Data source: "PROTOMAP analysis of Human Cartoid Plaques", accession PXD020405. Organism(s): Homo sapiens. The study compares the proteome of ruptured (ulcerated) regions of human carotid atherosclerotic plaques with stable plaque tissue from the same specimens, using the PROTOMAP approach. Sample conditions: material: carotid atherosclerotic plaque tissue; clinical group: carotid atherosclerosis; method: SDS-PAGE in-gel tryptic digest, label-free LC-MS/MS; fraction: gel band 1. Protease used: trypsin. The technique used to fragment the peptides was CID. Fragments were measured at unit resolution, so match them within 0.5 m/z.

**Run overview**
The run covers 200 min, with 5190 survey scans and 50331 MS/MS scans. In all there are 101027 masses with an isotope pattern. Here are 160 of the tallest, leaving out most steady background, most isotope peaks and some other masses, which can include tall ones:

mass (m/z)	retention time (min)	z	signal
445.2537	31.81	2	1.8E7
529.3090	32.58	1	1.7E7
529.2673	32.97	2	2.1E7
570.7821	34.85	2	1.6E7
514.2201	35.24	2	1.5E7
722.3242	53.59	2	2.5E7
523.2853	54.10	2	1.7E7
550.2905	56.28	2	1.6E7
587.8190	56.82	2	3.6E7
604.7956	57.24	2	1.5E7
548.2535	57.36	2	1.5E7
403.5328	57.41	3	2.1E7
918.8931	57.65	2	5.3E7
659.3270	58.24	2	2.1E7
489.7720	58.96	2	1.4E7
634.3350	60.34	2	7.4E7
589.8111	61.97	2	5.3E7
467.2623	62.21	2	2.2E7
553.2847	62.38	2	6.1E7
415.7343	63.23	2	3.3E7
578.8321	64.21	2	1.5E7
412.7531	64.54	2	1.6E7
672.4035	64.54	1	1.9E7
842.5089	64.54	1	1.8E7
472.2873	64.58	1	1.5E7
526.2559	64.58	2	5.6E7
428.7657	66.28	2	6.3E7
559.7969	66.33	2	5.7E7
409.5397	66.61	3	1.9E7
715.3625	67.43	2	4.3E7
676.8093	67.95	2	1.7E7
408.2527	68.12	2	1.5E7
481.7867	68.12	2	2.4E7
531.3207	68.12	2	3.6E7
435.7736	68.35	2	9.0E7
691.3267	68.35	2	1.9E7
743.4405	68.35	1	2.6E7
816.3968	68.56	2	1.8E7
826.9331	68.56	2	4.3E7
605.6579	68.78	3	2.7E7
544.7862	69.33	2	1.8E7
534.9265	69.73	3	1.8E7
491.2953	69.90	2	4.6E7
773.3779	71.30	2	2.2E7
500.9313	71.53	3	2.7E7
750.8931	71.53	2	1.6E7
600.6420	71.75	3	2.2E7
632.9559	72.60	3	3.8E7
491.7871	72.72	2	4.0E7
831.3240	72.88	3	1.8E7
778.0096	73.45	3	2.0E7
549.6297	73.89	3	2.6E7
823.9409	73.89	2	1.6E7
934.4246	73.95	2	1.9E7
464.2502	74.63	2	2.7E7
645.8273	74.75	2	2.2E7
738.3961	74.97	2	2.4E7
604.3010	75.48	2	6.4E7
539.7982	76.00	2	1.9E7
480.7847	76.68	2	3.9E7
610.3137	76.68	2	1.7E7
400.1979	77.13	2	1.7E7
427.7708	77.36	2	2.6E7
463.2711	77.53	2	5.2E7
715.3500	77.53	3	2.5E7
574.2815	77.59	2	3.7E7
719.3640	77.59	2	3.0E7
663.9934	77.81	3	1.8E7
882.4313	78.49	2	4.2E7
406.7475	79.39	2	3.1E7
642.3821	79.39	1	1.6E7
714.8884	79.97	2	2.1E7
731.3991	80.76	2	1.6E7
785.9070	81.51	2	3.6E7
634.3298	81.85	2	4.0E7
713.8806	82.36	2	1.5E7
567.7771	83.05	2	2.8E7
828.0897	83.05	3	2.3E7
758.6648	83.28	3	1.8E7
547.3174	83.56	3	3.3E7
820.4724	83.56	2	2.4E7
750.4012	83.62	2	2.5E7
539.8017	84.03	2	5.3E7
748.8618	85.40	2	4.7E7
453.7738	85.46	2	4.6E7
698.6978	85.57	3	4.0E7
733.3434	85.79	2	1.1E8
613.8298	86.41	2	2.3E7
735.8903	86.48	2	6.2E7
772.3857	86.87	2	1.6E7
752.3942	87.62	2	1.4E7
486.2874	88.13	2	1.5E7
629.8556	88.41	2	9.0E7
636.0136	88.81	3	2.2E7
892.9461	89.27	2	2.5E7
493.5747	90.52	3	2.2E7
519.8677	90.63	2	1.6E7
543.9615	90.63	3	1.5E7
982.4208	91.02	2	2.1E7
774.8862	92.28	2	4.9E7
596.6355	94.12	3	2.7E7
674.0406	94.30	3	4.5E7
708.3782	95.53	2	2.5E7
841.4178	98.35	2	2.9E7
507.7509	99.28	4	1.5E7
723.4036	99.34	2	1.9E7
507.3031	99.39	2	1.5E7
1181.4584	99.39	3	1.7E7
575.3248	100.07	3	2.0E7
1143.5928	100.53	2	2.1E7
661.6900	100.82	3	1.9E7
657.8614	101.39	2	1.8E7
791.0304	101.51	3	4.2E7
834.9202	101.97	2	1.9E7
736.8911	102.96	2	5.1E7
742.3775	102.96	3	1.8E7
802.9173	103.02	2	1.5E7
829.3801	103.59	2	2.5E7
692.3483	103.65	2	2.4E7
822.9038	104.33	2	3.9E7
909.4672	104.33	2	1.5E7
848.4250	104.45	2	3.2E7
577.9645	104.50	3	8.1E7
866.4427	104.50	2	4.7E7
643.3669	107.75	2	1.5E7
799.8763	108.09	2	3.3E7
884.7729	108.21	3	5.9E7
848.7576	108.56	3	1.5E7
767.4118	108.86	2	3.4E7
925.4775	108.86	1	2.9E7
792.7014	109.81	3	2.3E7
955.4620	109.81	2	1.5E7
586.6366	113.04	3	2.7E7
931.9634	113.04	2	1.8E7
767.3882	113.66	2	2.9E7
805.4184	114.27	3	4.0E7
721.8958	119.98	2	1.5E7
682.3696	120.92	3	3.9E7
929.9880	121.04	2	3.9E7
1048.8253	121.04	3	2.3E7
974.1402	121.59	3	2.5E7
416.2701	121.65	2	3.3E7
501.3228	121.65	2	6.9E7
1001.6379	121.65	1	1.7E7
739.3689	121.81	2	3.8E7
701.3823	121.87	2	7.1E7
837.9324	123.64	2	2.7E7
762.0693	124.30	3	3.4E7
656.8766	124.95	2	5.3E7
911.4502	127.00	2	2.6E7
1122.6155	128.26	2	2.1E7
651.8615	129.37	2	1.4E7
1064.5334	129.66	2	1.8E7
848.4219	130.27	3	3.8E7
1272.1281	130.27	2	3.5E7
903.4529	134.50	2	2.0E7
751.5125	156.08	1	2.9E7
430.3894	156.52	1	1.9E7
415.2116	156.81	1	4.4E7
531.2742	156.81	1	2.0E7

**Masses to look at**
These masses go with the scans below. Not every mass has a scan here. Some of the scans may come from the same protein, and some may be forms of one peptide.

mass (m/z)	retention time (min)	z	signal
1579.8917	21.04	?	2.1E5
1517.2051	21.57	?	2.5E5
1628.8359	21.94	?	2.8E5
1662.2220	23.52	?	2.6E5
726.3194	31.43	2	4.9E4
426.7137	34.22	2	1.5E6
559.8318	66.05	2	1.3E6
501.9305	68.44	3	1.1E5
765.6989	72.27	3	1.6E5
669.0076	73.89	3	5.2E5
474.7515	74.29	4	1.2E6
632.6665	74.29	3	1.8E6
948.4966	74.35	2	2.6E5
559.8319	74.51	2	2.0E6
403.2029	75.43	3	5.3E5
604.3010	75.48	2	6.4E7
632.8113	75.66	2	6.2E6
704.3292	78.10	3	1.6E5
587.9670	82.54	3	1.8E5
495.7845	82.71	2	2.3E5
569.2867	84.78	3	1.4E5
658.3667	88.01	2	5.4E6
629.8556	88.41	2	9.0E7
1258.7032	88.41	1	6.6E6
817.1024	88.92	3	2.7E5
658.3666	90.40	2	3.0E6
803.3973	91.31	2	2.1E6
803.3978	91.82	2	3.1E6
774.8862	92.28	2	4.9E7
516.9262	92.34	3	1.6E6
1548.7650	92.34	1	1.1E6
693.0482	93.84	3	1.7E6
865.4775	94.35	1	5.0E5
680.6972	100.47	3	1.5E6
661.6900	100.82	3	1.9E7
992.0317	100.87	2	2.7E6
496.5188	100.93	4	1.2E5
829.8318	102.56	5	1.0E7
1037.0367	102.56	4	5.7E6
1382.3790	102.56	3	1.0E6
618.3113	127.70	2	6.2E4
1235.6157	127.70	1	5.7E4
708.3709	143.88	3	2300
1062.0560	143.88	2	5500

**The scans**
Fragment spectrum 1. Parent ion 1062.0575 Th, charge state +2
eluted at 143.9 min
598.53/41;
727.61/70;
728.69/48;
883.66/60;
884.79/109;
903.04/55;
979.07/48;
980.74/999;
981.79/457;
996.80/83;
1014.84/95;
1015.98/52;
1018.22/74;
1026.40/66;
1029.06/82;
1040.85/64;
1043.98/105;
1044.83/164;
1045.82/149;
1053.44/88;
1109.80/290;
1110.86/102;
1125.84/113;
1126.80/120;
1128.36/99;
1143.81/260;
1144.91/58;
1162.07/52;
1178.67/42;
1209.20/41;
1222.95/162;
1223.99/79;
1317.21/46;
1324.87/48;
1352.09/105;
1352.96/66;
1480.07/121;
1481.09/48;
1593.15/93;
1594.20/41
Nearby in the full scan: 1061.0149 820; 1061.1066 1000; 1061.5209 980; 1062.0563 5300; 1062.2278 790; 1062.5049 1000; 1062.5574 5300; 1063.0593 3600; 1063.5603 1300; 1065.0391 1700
Call: QTSTIIQELEPGVEYFIR 99%
Ions assigned: 598.53 = y4, 727.61 = y5, 884.79 = b8-NH3, 980.74 = y8, 981.79 = y8 iso1, 996.80 = b9-H2O, 1014.84 = b9, 1015.98 = b9 iso1, 1053.44 = precursor-H2O^2, 1109.80 = y9, 1110.86 = y9 iso1, 1125.84 = b10-H2O, 1126.80 = b10-NH3, 1143.81 = b10, 1144.91 = b10 iso1, 1222.95 = y10, 1352.09 = y11, 1352.96 = y11 iso1, 1480.07 = y12, 1481.09 = y12 iso1, 1593.15 = y13, 1594.20 = y13 iso1

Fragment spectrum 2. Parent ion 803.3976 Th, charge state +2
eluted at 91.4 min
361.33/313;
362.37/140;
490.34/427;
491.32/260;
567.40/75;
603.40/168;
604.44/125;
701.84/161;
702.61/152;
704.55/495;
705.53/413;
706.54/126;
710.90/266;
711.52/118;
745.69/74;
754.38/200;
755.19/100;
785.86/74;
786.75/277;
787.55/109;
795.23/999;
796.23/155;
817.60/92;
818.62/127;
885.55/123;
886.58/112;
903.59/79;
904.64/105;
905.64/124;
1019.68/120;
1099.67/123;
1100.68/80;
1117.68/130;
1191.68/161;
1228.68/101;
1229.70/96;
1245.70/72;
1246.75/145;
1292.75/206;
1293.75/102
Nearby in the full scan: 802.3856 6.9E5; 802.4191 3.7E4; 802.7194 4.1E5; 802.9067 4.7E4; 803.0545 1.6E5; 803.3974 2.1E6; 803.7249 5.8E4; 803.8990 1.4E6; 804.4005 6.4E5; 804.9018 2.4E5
Call: [+57.0215]-VSQTDNSITLEWR 65% / VSQTD[+57.0215]NSITLEWR 10%
Ions assigned for the leading candidate: 361.33 = y2, 490.34 = y3, 567.40 = y9^2, 603.40 = y4, 704.55 = y5, 817.60 = y6, 885.55 = b8-NH3, 904.64 = y7, 1099.67 = b10-NH3, 1100.68 = b10-NH3 iso1, 1228.68 = b11-NH3, 1229.70 = b11-NH3 iso1, 1245.70 = b11

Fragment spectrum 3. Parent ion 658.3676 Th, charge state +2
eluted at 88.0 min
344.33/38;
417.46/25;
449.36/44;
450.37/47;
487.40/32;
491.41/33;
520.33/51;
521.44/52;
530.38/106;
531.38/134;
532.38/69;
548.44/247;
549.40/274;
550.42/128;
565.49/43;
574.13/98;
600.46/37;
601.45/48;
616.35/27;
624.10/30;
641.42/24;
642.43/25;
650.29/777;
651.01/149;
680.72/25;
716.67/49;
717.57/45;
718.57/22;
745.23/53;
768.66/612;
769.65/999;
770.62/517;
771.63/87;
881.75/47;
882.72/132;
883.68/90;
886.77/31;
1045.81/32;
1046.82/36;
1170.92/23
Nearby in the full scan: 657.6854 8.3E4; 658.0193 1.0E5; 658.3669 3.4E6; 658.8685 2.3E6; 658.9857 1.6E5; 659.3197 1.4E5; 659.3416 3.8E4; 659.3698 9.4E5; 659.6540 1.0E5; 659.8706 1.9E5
Call: VATYLPAPE[+57.0215]GLK 35%
Ions assigned: 417.46 = b4-H2O, 530.38 = b5-H2O, 531.38 = b5-NH3, 548.44 = b5, 600.46 = y5, 716.67 = b7, 768.66 = y7, 881.75 = y8

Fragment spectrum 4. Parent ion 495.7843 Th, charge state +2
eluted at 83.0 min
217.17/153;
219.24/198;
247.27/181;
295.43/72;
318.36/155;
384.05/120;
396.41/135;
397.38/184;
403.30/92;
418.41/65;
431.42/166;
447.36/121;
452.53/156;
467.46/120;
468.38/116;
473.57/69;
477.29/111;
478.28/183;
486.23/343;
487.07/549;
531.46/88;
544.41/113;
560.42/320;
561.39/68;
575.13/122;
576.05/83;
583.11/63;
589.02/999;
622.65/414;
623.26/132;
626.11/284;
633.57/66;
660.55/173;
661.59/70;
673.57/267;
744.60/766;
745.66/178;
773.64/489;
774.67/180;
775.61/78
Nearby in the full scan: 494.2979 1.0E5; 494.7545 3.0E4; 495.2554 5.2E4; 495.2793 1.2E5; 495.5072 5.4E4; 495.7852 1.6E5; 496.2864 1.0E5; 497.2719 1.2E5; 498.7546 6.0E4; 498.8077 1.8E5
Call: VFAILE[+57.0215]NK 60%
Ions assigned: 219.24 = a2, 247.27 = b2, 318.36 = b3, 431.42 = b4, 447.36 = y3, 487.07 = precursor-H2O^2, 544.41 = b5, 560.42 = y4, 561.39 = y4 iso1, 673.57 = y5, 744.60 = y6, 745.66 = y6 iso1

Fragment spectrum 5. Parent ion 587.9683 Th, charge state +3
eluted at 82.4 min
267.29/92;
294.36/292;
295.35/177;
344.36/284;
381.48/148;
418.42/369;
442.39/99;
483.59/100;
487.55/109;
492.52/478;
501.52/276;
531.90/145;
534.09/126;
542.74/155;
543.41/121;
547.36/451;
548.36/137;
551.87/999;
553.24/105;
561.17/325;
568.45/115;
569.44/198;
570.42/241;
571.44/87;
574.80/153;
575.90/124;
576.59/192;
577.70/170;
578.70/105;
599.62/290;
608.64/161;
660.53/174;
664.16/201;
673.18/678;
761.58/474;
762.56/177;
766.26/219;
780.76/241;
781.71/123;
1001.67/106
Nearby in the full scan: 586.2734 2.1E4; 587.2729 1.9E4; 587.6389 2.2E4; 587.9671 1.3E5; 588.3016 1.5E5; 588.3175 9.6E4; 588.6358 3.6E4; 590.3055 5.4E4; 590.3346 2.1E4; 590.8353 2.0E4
Call: no confident match

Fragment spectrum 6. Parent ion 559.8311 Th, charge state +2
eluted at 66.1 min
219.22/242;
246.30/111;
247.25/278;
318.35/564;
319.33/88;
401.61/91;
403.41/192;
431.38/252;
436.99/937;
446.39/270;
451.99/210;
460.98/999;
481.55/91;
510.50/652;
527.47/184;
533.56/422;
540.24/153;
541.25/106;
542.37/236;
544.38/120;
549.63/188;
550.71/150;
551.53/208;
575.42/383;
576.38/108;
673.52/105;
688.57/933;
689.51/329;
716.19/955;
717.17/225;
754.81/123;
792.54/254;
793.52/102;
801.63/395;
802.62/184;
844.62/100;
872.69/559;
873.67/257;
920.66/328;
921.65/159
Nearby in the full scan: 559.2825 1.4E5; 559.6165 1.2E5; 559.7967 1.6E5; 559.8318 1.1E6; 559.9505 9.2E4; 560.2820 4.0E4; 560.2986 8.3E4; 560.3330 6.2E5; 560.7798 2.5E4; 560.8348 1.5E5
Call: VFAILENK[+57.0215]K 45% / VFAILE[+57.0215]NKK 20%
Ions assigned for the leading candidate: 219.22 = a2, 247.25 = b2, 318.35 = b3, 401.61 = y6^2, 403.41 = a4, 431.38 = b4, 436.99 = y7^2, 446.39 = y3, 510.50 = y8^2, 544.38 = b5, 575.42 = y4, 576.38 = y4 iso1, 673.52 = b6, 688.57 = y5, 689.51 = y5 iso1, 801.63 = y6, 802.62 = y6 iso1, 872.69 = y7, 873.67 = y7 iso1

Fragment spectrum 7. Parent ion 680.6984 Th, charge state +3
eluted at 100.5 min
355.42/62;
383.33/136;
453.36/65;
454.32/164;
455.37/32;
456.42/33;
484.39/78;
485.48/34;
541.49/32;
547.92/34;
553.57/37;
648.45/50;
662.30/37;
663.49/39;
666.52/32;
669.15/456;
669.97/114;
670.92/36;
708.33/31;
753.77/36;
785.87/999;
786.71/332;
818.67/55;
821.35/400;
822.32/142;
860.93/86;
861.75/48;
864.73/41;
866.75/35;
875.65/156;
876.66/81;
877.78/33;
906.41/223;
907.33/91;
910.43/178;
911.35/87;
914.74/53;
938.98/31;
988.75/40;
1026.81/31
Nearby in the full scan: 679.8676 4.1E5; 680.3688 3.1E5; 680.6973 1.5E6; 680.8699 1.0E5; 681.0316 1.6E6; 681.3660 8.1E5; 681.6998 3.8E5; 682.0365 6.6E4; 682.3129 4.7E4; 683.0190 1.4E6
Call: QTGLAPGQEYEISLH[+57.0215]IVK 70%
Ions assigned: 383.33 = b4-NH3, 454.32 = b5-NH3, 455.37 = b5-NH3 iso1, 648.45 = y5-H2O, 666.52 = y5, 708.33 = y11^2, 785.87 = y13^2, 821.35 = y14^2, 906.41 = y16^2

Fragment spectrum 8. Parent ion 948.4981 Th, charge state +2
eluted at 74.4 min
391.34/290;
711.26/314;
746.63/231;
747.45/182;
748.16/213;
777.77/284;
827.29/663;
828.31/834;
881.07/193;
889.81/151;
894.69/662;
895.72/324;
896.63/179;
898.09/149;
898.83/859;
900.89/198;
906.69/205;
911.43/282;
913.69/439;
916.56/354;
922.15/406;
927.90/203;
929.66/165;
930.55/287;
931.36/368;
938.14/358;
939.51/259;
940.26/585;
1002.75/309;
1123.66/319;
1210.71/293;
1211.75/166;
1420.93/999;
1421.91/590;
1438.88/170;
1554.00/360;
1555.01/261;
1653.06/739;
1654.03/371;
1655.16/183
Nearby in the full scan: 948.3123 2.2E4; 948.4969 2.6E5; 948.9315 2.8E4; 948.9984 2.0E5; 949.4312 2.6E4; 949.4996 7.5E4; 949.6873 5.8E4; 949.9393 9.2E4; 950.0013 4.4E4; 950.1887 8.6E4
Call: IKYAPISGGDHAEVDVPK 99%
Ions assigned: 711.26 = y14^2, 746.63 = y15^2, 777.77 = b15^2, 827.29 = b16^2, 828.31 = y16^2, 894.69 = y8, 895.72 = y8 iso1, 939.51 = precursor-H2O^2, 1002.75 = b10, 1123.66 = y11, 1210.71 = y12, 1211.75 = y12 iso1, 1420.93 = y14, 1421.91 = y14 iso1, 1438.88 = b14, 1554.00 = b15, 1555.01 = b15 iso1, 1653.06 = b16, 1654.03 = b16 iso1

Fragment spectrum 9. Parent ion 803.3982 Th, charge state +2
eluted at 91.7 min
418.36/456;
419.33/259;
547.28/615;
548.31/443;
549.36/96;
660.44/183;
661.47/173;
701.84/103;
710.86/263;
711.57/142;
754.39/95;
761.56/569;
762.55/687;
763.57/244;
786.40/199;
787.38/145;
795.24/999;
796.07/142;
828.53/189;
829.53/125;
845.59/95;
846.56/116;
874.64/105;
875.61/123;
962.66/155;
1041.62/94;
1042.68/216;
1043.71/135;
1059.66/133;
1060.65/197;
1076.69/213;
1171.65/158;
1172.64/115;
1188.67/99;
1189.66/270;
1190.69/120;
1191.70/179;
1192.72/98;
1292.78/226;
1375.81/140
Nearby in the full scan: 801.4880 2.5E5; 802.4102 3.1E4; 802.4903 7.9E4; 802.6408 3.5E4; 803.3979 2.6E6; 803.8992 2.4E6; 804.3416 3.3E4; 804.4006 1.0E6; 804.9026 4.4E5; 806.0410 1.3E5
Call: not identified

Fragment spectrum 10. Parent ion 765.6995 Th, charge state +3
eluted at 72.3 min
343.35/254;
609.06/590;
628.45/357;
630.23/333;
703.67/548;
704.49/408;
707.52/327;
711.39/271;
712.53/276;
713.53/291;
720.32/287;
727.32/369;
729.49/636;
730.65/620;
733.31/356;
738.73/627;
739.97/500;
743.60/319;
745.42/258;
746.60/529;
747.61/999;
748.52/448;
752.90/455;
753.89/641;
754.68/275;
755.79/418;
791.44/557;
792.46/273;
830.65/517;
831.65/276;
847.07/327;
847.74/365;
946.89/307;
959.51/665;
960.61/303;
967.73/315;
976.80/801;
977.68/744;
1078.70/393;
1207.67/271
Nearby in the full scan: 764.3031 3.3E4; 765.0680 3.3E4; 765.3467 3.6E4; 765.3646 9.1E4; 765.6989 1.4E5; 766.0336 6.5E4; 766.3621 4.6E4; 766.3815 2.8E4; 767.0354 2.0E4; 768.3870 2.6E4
Call: [+27.9949]-RGDM[+15.9949]SSNPAKETFTTGLDAPR 75% / [+27.9949]-RGDMSSNP[+15.9949]AKETFTTGLDAPR 5%
Ions assigned for the leading candidate: 343.35 = y3, 628.45 = y6, 712.53 = y7-NH3, 729.49 = y7, 733.31 = b13^2, 830.65 = y8, 831.65 = y8 iso1, 1078.70 = y10, 1207.67 = y11

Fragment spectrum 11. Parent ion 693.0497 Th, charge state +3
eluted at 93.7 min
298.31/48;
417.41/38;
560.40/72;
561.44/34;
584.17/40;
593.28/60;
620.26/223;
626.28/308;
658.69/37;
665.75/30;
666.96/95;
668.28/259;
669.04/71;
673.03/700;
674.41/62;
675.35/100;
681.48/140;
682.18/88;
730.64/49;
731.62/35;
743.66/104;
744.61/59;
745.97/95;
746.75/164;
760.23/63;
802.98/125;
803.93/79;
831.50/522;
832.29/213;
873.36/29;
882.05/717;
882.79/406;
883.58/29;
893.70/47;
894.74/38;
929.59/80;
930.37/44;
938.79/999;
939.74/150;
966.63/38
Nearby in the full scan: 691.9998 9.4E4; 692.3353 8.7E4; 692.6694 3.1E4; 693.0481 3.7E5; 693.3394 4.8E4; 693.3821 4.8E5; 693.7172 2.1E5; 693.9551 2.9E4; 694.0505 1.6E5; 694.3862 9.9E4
Call: TTLTGLRPGTE[+57.0215]YGIGVSAVK 35%
Ions assigned: 298.31 = b3-H2O, 417.41 = b4, 560.40 = y6, 561.44 = y6 iso1, 668.28 = y13^2, 674.41 = b12^2, 730.64 = y8, 743.66 = b7, 744.61 = b7 iso1, 745.97 = y14^2, 893.70 = y9

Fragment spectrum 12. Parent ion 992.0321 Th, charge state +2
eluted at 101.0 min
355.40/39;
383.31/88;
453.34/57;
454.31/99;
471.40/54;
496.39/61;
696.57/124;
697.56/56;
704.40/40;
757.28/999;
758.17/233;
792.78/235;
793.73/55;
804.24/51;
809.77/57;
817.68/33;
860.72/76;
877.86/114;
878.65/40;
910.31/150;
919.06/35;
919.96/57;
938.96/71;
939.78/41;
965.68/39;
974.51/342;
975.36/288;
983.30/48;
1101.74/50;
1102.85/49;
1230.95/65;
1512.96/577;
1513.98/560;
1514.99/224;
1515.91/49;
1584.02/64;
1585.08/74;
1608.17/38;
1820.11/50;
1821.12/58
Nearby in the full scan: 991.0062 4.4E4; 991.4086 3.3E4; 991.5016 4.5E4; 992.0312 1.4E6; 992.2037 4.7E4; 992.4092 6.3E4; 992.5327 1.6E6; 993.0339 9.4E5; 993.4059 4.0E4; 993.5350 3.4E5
Call: QTGLAPGQEYEISLHIVK 99%
Ions assigned: 383.31 = b4-NH3, 453.34 = b5-H2O, 454.31 = b5-NH3, 471.40 = b5, 496.39 = y4, 696.57 = y6, 697.56 = y6 iso1, 757.28 = y13^2, 792.78 = y14^2 or y7-NH3, 809.77 = y7, 877.86 = y16^2, 910.31 = b17-H2O^2, 938.96 = y8, 939.78 = y8 iso1, 983.30 = precursor-H2O^2, 1101.74 = y9, 1230.95 = y10, 1512.96 = y13, 1513.98 = y13 iso1, 1584.02 = y14, 1585.08 = y14 iso1, 1820.11 = b17-NH3, 1821.12 = b17-NH3 iso1

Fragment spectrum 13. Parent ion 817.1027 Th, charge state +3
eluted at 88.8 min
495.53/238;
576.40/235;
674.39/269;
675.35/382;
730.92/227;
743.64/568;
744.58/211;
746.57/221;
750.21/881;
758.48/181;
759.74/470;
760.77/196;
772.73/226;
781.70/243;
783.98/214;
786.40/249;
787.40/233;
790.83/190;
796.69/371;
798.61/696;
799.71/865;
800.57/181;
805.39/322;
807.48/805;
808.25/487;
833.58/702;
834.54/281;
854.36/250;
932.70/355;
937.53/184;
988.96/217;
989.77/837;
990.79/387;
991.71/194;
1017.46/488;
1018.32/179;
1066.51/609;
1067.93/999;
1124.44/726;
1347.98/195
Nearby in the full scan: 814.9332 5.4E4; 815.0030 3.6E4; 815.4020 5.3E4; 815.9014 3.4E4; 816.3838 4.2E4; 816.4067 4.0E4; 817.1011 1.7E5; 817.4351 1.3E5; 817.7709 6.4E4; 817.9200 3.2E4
Call: TTLTGLRPGTEYGIGVSAVKED[+57.0215]K 45% / TTLTGLRPGTEYGIGVSAVKE[+57.0215]DK 25%
Ions assigned for the leading candidate: 495.53 = y9^2, 576.40 = y4, 674.39 = b13^2, 675.35 = y5, 730.92 = b14^2, 743.64 = b7, 744.58 = b7 iso1, 746.57 = y6, 750.21 = y21^3, 759.74 = b15^2, 805.39 = y15^2, 833.58 = y7, 834.54 = y7 iso1, 854.36 = y16^2, 932.70 = y8, 937.53 = b19^2, 988.96 = y18^2, 989.77 = y9, 990.79 = y9 iso1, 1017.46 = y19^2, 1066.51 = b21^2, 1067.93 = y20^2, 1124.44 = y21^2, 1347.98 = b13

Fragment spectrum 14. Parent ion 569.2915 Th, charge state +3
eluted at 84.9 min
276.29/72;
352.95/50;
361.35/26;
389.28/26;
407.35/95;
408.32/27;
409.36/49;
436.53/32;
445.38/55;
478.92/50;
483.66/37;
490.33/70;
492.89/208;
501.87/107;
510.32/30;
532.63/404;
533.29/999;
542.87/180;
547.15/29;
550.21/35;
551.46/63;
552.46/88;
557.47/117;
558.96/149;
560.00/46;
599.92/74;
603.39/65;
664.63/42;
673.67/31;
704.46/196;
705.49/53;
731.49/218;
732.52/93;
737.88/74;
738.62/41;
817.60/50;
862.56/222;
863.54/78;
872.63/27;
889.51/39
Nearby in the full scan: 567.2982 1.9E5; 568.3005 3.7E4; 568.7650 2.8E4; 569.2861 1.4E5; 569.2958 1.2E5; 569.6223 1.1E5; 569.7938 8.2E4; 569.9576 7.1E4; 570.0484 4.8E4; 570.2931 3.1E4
Call: RVSQTDN[+0.9840]SITLEWR 50% / RVSQ[+0.9840]TDNSITLEWR 10%
Ions assigned for the leading candidate: 361.35 = y2, 445.38 = b8^2, 490.33 = y3, 492.89 = b9-H2O^2, 510.32 = y8^2, 552.46 = b10^2, 558.96 = y9-H2O^2, 603.39 = y4, 704.46 = y5, 705.49 = y5 iso1, 817.60 = y6, 889.51 = b8

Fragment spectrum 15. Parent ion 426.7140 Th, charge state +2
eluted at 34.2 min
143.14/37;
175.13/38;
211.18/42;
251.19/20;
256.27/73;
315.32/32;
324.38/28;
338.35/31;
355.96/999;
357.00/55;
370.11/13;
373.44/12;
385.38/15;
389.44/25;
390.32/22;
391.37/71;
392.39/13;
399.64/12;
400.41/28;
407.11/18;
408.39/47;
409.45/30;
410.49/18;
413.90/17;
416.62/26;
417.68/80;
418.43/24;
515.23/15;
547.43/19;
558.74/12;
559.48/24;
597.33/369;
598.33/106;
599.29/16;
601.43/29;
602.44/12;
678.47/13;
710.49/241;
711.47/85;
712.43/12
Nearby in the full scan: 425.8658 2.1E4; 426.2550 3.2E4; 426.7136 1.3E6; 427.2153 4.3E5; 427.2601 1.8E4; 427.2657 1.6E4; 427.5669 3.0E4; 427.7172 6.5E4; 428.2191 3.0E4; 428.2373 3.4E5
Call: AAID[+57.0215]SYR 75%
Ions assigned: 143.14 = b2, 175.13 = y1, 256.27 = b3, 338.35 = y2, 355.96 = y5^2, 391.37 = y6^2, 597.33 = y4, 598.33 = y4 iso1, 710.49 = y5, 711.47 = y5 iso1

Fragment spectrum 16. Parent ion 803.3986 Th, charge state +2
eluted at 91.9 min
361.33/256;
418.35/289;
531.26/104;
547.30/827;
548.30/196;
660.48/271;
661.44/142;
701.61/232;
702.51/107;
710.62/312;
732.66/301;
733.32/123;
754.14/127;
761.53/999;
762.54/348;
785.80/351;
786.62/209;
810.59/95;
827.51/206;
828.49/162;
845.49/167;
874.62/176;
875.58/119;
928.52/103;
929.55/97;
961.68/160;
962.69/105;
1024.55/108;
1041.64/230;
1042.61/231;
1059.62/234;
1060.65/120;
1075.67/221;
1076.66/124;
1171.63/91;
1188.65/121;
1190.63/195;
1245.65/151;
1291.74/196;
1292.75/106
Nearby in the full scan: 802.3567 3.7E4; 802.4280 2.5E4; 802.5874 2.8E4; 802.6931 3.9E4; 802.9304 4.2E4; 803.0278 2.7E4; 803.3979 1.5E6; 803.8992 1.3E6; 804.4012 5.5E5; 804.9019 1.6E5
Call: VSQTDNSITLE[+57.0215]WR 65%
Ions assigned: 361.33 = y2, 531.26 = b5, 547.30 = y3, 548.30 = y3 iso1, 660.48 = y4, 661.44 = y4 iso1, 701.61 = y11-H2O^2, 710.62 = y11^2, 754.14 = y12^2, 761.53 = y5, 762.54 = y5 iso1, 827.51 = b8-H2O, 845.49 = b8, 874.62 = y6, 875.58 = y6 iso1, 928.52 = b9-H2O, 961.68 = y7, 962.69 = y7 iso1, 1041.64 = b10-H2O, 1042.61 = b10-NH3, 1059.62 = b10, 1060.65 = b10 iso1, 1075.67 = y8, 1076.66 = y8 iso1, 1190.63 = y9, 1245.65 = b11, 1291.74 = y10, 1292.75 = y10 iso1

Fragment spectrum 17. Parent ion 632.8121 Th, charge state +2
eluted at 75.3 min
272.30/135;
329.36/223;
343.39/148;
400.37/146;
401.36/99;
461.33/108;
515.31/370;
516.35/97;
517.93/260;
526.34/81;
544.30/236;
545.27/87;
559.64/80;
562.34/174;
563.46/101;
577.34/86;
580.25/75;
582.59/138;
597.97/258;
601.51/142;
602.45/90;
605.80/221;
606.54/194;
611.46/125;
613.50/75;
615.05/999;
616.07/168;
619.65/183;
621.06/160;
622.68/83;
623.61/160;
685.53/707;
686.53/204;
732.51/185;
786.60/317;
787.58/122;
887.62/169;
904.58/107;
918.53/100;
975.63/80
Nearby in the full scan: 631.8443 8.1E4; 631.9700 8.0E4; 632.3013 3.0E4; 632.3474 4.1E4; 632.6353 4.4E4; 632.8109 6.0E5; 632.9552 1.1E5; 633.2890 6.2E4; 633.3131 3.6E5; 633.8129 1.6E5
Call: ETFTTGLD[+57.0215]APR 65%
Ions assigned: 272.30 = y2, 343.39 = y3, 461.33 = b4-H2O, 515.31 = y4, 516.35 = y4 iso1, 517.93 = y9^2, 559.64 = y10-H2O^2, 562.34 = b5-H2O, 580.25 = b5, 611.46 = y5-NH3, 685.53 = y6, 686.53 = y6 iso1, 732.51 = b7-H2O, 786.60 = y7, 787.58 = y7 iso1, 887.62 = y8, 904.58 = b8-H2O, 975.63 = b9-H2O

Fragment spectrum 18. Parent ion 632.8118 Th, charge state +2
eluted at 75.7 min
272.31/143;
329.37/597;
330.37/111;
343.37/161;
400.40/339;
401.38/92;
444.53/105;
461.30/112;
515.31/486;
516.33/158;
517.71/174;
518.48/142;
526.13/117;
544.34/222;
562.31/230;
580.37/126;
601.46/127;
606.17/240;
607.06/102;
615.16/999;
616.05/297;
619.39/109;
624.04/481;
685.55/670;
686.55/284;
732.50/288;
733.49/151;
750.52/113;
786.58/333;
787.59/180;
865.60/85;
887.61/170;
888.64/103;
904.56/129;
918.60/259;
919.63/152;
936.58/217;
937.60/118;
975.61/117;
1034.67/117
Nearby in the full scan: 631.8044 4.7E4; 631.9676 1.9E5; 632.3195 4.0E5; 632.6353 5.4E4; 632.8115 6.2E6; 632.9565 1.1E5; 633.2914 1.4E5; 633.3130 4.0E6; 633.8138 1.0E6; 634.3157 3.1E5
Call: no reliable match

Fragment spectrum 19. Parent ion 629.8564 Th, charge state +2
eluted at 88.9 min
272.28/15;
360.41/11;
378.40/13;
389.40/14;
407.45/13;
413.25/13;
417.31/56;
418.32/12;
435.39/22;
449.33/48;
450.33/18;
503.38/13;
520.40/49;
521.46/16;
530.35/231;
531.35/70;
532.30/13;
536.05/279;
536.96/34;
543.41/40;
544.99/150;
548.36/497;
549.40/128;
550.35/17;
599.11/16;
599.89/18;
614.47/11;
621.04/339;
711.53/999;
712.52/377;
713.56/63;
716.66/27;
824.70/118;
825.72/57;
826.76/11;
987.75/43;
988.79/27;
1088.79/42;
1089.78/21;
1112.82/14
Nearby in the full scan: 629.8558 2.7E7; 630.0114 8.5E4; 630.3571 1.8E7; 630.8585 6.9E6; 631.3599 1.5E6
Call: VATYLPAPEGLK 99%
Ions assigned: 417.31 = b4-H2O, 418.32 = b4-H2O iso1, 435.39 = b4, 520.40 = a5, 530.35 = b5-H2O, 531.35 = b5-H2O iso1, 536.05 = y10-H2O^2, 543.41 = y5, 544.99 = y10^2, 548.36 = b5, 549.40 = b5 iso1, 621.04 = precursor-H2O^2, 711.53 = y7, 712.52 = y7 iso1, 716.66 = b7, 824.70 = y8, 825.72 = y8 iso1, 987.75 = y9, 988.79 = y9 iso1, 1088.79 = y10, 1089.78 = y10 iso1

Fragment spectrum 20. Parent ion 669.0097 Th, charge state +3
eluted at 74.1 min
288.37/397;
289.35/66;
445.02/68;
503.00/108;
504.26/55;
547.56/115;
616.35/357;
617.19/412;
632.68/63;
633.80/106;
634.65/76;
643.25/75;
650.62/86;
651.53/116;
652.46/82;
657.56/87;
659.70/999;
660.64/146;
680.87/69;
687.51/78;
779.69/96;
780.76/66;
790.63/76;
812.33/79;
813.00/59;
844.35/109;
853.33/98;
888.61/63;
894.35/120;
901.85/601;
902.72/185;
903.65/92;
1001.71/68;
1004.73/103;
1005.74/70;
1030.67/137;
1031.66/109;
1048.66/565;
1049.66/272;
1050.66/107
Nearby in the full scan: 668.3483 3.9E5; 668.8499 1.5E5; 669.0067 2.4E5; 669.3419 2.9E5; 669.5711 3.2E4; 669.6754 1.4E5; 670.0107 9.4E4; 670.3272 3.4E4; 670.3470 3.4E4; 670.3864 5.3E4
Call: unidentified

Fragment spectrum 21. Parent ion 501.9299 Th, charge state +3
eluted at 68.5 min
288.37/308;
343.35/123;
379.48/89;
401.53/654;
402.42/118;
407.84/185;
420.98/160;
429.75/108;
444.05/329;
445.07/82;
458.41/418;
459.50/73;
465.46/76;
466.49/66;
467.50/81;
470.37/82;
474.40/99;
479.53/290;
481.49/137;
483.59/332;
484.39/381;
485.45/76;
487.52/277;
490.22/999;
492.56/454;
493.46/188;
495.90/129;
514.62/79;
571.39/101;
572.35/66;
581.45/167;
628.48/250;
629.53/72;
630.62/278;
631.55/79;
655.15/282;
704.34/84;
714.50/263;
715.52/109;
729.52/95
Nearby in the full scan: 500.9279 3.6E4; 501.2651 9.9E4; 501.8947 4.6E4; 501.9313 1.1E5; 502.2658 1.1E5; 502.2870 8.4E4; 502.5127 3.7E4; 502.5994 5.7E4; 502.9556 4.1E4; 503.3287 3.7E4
Call: PAKETFTTGLDAPR 75%
Ions assigned: 343.35 = y3, 379.48 = b7-H2O^2, 458.41 = y4, 459.50 = y4 iso1, 467.50 = b9^2, 571.39 = y5, 581.45 = b11^2, 628.48 = y6, 629.53 = y6 iso1, 704.34 = y13^2, 729.52 = y7

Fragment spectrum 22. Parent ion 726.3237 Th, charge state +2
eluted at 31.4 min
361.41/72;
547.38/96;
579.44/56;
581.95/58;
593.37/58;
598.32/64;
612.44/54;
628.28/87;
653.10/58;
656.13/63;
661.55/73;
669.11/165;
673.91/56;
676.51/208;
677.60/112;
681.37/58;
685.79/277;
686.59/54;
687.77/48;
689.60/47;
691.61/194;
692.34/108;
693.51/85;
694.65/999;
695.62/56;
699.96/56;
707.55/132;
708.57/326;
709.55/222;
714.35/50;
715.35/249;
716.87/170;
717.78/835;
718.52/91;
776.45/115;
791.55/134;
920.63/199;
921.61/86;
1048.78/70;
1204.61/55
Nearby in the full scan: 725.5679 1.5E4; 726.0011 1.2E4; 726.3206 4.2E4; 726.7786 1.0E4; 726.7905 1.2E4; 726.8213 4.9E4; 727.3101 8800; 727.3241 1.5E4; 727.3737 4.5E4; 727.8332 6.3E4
Call: [+27.9949]-NM[+15.9949]NKEDEGEITK 85%
Ions assigned: 361.41 = y3, 547.38 = y5, 581.95 = y10^2, 661.55 = b5, 676.51 = y6, 677.60 = y6 iso1, 717.78 = precursor-H2O^2, 776.45 = b6, 791.55 = y7, 920.63 = y8, 921.61 = y8 iso1, 1048.78 = y9, 1204.61 = b10

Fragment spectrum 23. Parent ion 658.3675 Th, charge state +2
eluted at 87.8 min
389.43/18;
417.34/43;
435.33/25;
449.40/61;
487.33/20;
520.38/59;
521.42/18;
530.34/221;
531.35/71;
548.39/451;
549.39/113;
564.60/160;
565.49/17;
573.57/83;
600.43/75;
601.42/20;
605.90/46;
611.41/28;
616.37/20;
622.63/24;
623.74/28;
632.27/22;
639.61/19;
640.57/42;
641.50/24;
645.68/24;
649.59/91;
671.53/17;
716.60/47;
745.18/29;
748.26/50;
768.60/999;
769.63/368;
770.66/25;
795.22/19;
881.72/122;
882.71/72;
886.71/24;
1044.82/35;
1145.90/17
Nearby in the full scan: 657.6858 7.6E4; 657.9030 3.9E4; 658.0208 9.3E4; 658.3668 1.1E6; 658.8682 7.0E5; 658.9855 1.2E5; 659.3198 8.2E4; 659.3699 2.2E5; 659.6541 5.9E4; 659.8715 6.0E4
Against scan 19, the neutral mass is about 57.02 Da heavier. Shared peaks include scan 19's b4, b5 and b7. Moved by the same mass, divided by the ion's charge: that scan's y5 to 600.43, y7 to 768.60, y8 to 881.72, y9 to 1044.82, y10^2 to 573.57.
Call: VATYLPAPE[+57.0215]GLK 70%
Ions assigned: 417.34 = b4-H2O, 435.33 = b4, 520.38 = a5, 530.34 = b5-H2O, 531.35 = b5-H2O iso1, 548.39 = b5, 549.39 = b5 iso1, 564.60 = y10-H2O^2, 573.57 = y10^2, 600.43 = y5, 601.42 = y5 iso1, 645.68 = b6, 649.59 = precursor-H2O^2, 716.60 = b7, 768.60 = y7, 769.63 = y7 iso1, 881.72 = y8, 882.71 = y8 iso1, 1044.82 = y9

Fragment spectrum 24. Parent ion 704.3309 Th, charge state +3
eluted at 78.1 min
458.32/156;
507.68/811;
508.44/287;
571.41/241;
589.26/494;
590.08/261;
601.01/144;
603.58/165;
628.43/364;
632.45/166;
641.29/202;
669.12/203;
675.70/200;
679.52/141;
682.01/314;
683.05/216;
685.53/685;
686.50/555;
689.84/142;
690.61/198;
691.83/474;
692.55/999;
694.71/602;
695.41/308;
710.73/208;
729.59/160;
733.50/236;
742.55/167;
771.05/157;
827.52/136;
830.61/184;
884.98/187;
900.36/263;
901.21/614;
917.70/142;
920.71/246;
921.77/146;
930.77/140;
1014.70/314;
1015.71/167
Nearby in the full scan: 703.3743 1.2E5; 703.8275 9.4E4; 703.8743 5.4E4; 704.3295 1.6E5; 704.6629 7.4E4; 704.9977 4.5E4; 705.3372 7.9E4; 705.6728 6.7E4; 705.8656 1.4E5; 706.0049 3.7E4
Call: GDM[+15.9949]SSNPAKETFTTGLDAPR 90%
Ions assigned: 458.32 = y4, 571.41 = y5, 628.43 = y6, 632.45 = b12-H2O^2, 641.29 = b12^2, 685.53 = y19^3, 691.83 = b13^2, 729.59 = y7, 733.50 = b14-H2O^2, 742.55 = b14^2, 771.05 = b15^2, 827.52 = b16^2, 830.61 = y8, 884.98 = b17^2, 920.71 = b18^2

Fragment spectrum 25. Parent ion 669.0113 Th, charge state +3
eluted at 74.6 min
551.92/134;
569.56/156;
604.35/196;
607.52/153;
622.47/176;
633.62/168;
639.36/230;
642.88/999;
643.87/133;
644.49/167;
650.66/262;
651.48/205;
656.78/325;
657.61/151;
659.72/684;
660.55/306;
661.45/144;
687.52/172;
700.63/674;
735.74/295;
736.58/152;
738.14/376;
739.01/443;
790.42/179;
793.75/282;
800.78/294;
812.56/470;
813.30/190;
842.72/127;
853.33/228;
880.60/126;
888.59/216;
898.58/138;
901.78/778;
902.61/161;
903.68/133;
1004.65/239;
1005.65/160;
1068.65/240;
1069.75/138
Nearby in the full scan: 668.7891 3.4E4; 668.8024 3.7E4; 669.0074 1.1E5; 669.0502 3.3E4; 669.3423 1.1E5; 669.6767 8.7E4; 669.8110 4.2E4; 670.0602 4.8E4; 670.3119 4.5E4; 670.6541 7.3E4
Call: RVSQTDNSITLEWRN[+0.9840]GK 80%
Ions assigned: 551.92 = b10^2, 659.72 = y11^2, 687.52 = b6, 790.42 = y6, 888.59 = b8, 901.78 = b15^2, 1004.65 = y8, 1005.65 = y8 iso1

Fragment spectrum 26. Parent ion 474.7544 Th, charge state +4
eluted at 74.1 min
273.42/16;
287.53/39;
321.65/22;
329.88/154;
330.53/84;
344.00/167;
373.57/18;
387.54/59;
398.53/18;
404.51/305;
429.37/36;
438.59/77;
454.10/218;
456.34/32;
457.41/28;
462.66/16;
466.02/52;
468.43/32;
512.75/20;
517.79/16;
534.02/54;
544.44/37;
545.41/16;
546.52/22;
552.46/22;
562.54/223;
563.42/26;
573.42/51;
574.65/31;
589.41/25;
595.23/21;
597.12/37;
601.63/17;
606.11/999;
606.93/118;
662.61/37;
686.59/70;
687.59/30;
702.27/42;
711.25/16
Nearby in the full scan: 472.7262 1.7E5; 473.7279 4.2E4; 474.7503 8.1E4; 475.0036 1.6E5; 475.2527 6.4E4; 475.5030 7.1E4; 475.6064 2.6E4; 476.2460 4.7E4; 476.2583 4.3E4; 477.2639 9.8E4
Call: IKYAPISGGDHAEVDVPK 80%
Ions assigned: 344.00 = b6^2 or y6^2, 404.51 = y12^3 or b12^3, 534.02 = y10^2, 562.54 = y11^2, 573.42 = b5, 606.11 = y12^2 or b12^2, 662.61 = y13^2

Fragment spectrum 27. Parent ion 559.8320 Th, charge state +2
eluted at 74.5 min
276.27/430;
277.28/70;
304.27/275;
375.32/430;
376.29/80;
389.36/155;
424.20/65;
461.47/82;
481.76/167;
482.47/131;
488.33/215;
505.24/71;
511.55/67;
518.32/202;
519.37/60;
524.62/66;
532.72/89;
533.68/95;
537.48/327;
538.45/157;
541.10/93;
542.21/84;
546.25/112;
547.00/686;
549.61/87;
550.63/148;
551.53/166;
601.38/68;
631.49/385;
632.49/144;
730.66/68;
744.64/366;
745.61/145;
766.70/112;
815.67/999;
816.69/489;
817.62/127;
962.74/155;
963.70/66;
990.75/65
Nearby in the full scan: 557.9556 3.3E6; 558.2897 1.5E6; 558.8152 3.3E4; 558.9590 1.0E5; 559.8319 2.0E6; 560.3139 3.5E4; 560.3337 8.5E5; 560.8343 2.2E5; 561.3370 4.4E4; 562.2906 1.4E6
Call: [+57.0215]-VFAILENKK 85%
Ions assigned: 276.27 = a2, 304.27 = b2, 375.32 = b3, 376.29 = b3 iso1, 389.36 = y3, 488.33 = b4, 518.32 = y4, 519.37 = y4 iso1, 601.38 = b5, 631.49 = y5, 632.49 = y5 iso1, 730.66 = b6, 744.64 = y6, 745.61 = y6 iso1, 815.67 = y7, 816.69 = y7 iso1, 962.74 = y8, 963.70 = y8 iso1

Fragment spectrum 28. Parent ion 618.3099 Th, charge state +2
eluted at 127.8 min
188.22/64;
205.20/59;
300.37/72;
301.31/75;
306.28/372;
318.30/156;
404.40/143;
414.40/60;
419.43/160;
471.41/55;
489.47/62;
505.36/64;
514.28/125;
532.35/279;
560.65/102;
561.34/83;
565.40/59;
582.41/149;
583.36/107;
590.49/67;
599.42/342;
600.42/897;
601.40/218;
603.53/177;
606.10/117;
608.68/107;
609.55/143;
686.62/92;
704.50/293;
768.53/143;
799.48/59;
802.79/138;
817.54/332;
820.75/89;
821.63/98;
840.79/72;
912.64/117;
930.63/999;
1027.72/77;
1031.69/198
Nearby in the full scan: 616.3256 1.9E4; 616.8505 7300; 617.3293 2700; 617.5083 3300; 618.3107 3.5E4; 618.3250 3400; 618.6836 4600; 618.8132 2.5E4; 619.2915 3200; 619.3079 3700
Call: DVTDTTALITW 99%
Ions assigned: 188.22 = y1-NH3, 205.20 = y1, 306.28 = y2, 419.43 = y3, 514.28 = b5-H2O, 532.35 = b5 or y4, 603.53 = y5, 609.55 = precursor-H2O^2, 704.50 = y6, 799.48 = b8-H2O, 817.54 = b8, 912.64 = b9-H2O, 930.63 = b9, 1031.69 = b10

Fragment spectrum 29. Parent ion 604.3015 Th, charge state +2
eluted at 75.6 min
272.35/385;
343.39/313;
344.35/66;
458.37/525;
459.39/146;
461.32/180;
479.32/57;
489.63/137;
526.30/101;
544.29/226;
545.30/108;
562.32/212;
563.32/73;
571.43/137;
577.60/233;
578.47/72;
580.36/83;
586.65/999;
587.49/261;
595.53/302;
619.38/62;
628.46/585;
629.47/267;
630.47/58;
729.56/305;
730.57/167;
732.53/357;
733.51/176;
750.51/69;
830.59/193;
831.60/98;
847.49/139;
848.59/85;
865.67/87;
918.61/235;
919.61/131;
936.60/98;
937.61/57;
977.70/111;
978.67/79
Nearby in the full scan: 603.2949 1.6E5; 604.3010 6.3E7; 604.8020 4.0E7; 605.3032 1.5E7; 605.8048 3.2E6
Relative to scan 24, this peptide measures about 903.38 Da lighter. Shared peaks include that scan's y4, y5, y6, y7 and y8.
Call: ETFTTGLDAPR 99%
Ions assigned: 272.35 = y2, 343.39 = y3, 458.37 = y4, 459.39 = y4 iso1, 461.32 = b4-H2O, 479.32 = b4, 489.63 = y9^2, 562.32 = b5-H2O, 563.32 = b5-H2O iso1, 571.43 = y5, 580.36 = b5, 595.53 = precursor-H2O^2, 619.38 = b6-H2O, 628.46 = y6, 629.47 = y6 iso1, 729.56 = y7, 730.57 = y7 iso1, 732.53 = b7-H2O, 733.51 = b7-H2O iso1, 750.51 = b7, 830.59 = y8, 831.60 = y8 iso1, 847.49 = b8-H2O, 848.59 = b8-H2O iso1, 865.67 = b8, 918.61 = b9-H2O, 919.61 = b9-H2O iso1, 936.60 = b9, 937.61 = b9 iso1, 977.70 = y9, 978.67 = y9 iso1

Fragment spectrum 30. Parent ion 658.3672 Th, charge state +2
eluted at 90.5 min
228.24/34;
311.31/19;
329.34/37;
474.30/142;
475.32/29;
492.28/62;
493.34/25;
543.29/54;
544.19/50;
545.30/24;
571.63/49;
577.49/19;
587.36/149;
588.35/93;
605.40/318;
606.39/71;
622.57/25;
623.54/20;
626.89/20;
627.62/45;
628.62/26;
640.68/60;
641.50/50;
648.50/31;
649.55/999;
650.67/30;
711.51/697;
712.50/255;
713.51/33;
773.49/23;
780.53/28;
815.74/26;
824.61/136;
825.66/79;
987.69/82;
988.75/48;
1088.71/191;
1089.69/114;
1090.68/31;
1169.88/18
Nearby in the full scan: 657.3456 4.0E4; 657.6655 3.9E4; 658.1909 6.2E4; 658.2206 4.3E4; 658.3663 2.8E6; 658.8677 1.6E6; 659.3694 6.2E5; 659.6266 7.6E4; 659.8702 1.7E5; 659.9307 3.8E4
Relative to scan 19, the neutral mass is about 57.02 Da heavier. Recurring here: that scan's y5, y7, y8, y9 and y10. Moved by the same mass: that scan's b4 to 492.28, b5 to 605.40, b7 to 773.49.
Call: [+57.0215]-VATYLPAPEGLK 50%
Ions assigned: 228.24 = b2, 311.31 = b3-H2O, 329.34 = b3, 474.30 = b4-H2O, 492.28 = b4, 493.34 = b4 iso1, 543.29 = y5, 577.49 = a5, 587.36 = b5-H2O, 605.40 = b5, 606.39 = b5 iso1, 649.55 = precursor-H2O^2, 711.51 = y7, 712.50 = y7 iso1, 773.49 = b7, 824.61 = y8, 825.66 = y8 iso1, 987.69 = y9, 988.75 = y9 iso1, 1088.71 = y10, 1089.69 = y10 iso1

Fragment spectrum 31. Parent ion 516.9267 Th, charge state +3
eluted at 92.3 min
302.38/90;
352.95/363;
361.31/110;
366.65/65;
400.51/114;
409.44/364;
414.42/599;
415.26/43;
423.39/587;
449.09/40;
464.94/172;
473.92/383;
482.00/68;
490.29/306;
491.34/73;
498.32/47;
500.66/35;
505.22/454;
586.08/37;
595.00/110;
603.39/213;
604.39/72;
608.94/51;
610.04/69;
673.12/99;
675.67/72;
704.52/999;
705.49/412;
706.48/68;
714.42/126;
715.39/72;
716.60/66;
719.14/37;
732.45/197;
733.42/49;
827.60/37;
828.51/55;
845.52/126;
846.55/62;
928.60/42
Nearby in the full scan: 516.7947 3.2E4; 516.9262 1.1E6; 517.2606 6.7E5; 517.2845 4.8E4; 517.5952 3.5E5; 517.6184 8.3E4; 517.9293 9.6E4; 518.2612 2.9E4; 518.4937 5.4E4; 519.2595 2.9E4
Call: VSQTDNSITLEWR 90%
Ions assigned: 302.38 = y4^2, 352.95 = y5^2, 361.31 = y2, 400.51 = y6-H2O^2, 409.44 = y6^2, 414.42 = b8-H2O^2, 423.39 = b8^2, 464.94 = b9-H2O^2, 473.92 = b9^2, 490.29 = y3, 491.34 = y3 iso1, 586.08 = b11-H2O^2, 595.00 = b11^2, 603.39 = y4, 604.39 = y4 iso1, 608.94 = y10-H2O^2, 673.12 = y11-H2O^2, 704.52 = y5, 705.49 = y5 iso1, 714.42 = b7-H2O, 732.45 = b7, 733.42 = b7 iso1, 828.51 = b8-NH3, 845.52 = b8, 846.55 = b8 iso1, 928.60 = b9-H2O

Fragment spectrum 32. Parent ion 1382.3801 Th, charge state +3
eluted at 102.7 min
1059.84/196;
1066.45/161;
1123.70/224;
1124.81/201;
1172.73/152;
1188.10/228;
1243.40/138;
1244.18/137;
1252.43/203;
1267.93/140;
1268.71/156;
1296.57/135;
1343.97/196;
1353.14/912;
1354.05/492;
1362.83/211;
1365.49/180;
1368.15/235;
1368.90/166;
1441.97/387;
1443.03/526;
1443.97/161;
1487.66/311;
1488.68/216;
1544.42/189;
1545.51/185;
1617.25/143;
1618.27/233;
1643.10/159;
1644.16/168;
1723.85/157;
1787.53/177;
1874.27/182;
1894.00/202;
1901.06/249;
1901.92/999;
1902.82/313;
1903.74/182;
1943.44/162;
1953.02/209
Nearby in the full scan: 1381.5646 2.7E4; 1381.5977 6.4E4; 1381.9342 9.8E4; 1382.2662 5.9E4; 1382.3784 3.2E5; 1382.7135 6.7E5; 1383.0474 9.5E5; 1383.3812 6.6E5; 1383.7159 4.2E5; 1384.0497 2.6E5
Call: TTLTGLRPGTEYGIGVSAVKEDKESNPATINAATELDTPK 90%
Ions assigned: 1059.84 = y10, 1066.45 = b21^2, 1123.70 = b22^2, 1172.73 = y11, 1188.10 = b23^2, 1243.40 = b24-H2O^2, 1252.43 = b24^2, 1353.14 = b26^2, 1441.97 = y14, 1443.03 = b14-H2O, 1487.66 = b29^2, 1617.25 = b16, 1643.10 = y16, 1644.16 = y16 iso1, 1874.27 = b19, 1901.06 = b37^2

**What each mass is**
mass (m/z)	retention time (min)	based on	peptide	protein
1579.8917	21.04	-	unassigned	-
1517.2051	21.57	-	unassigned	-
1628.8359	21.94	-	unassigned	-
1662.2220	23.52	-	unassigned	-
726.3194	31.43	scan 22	[+27.9949]-NM[+15.9949]NKEDEGEITK	TNC
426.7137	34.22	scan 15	AAID[+57.0215]SYR (uncertain)	TNC, if the peptide is right
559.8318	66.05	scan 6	VFAILENK[+57.0215]K (only a guess)	TNC, if the peptide is right
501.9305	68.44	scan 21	PAKETFTTGLDAPR (uncertain)	TNC, if the peptide is right
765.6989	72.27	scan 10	[+27.9949]-RGDM[+15.9949]SSNPAKETFTTGLDAPR (uncertain)	TNC, if the peptide is right
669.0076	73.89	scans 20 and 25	RVSQTDNSITLEWRN[+0.9840]GK (uncertain)	TNC, if the peptide is right
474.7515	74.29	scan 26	IKYAPISGGDHAEVDVPK (uncertain)	TNC, if the peptide is right
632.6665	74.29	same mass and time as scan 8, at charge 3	IKYAPISGGDHAEVDVPK	TNC
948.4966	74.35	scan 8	IKYAPISGGDHAEVDVPK	TNC
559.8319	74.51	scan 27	[+57.0215]-VFAILENKK	TNC
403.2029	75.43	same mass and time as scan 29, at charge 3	ETFTTGLDAPR	TNC
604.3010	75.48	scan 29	ETFTTGLDAPR	TNC
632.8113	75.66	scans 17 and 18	ETFTTGLD[+57.0215]APR (uncertain)	TNC, if the peptide is right
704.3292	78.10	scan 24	GDM[+15.9949]SSNPAKETFTTGLDAPR	TNC
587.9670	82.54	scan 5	unassigned	-
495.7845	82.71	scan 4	VFAILE[+57.0215]NK (uncertain)	TNC, if the peptide is right
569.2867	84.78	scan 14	RVSQTDN[+0.9840]SITLEWR (uncertain)	TNC, if the peptide is right
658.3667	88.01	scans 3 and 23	VATYLPAPE[+57.0215]GLK (uncertain)	TNC, if the peptide is right
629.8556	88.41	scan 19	VATYLPAPEGLK	TNC
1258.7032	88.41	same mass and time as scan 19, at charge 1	VATYLPAPEGLK	TNC
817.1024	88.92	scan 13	TTLTGLRPGTEYGIGVSAVKED[+57.0215]K (only a guess)	TNC, if the peptide is right
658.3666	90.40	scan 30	[+57.0215]-VATYLPAPEGLK (uncertain)	TNC, if the peptide is right
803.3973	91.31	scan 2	[+57.0215]-VSQTDNSITLEWR (uncertain)	TNC, if the peptide is right
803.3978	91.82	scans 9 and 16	VSQTDNSITLE[+57.0215]WR (uncertain)	TNC, if the peptide is right
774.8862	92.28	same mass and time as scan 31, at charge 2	VSQTDNSITLEWR	TNC
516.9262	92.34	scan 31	VSQTDNSITLEWR	TNC
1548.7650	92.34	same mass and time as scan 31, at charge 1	VSQTDNSITLEWR	TNC
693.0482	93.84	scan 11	TTLTGLRPGTE[+57.0215]YGIGVSAVK (only a guess)	TNC, if the peptide is right
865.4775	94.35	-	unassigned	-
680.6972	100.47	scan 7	QTGLAPGQEYEISLH[+57.0215]IVK (uncertain)	TNC, if the peptide is right
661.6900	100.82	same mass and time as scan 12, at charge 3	QTGLAPGQEYEISLHIVK	TNC
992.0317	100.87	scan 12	QTGLAPGQEYEISLHIVK	TNC
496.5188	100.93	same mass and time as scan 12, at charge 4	QTGLAPGQEYEISLHIVK	TNC
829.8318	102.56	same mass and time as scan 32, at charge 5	TTLTGLRPGTEYGIGVSAVKEDKESNPATINAATELDTPK	TNC
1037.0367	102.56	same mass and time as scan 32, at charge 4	TTLTGLRPGTEYGIGVSAVKEDKESNPATINAATELDTPK	TNC
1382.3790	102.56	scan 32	TTLTGLRPGTEYGIGVSAVKEDKESNPATINAATELDTPK	TNC
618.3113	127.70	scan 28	DVTDTTALITW	TNC
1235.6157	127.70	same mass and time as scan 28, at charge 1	DVTDTTALITW	TNC
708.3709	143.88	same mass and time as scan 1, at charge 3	QTSTIIQELEPGVEYFIR	TNC
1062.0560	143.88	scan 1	QTSTIIQELEPGVEYFIR	TNC

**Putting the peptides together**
- Scans 1, 8, 12, 19, 22, 24, 27, 28, 29, 31 and 32: 11 peptides of Tenascin (TNC, P24821). These scans cover residues 674-700, 708-719, 748-759, 770-787, 813-823, 878-897, 902-914, 925-942 and 950-989 of its 2201 residues. Scans 2, 3, 4, 6, 7, 10, 11, 13, 14, 15, 16, 17, 21, 23, 25, 26 and 30 may belong here too.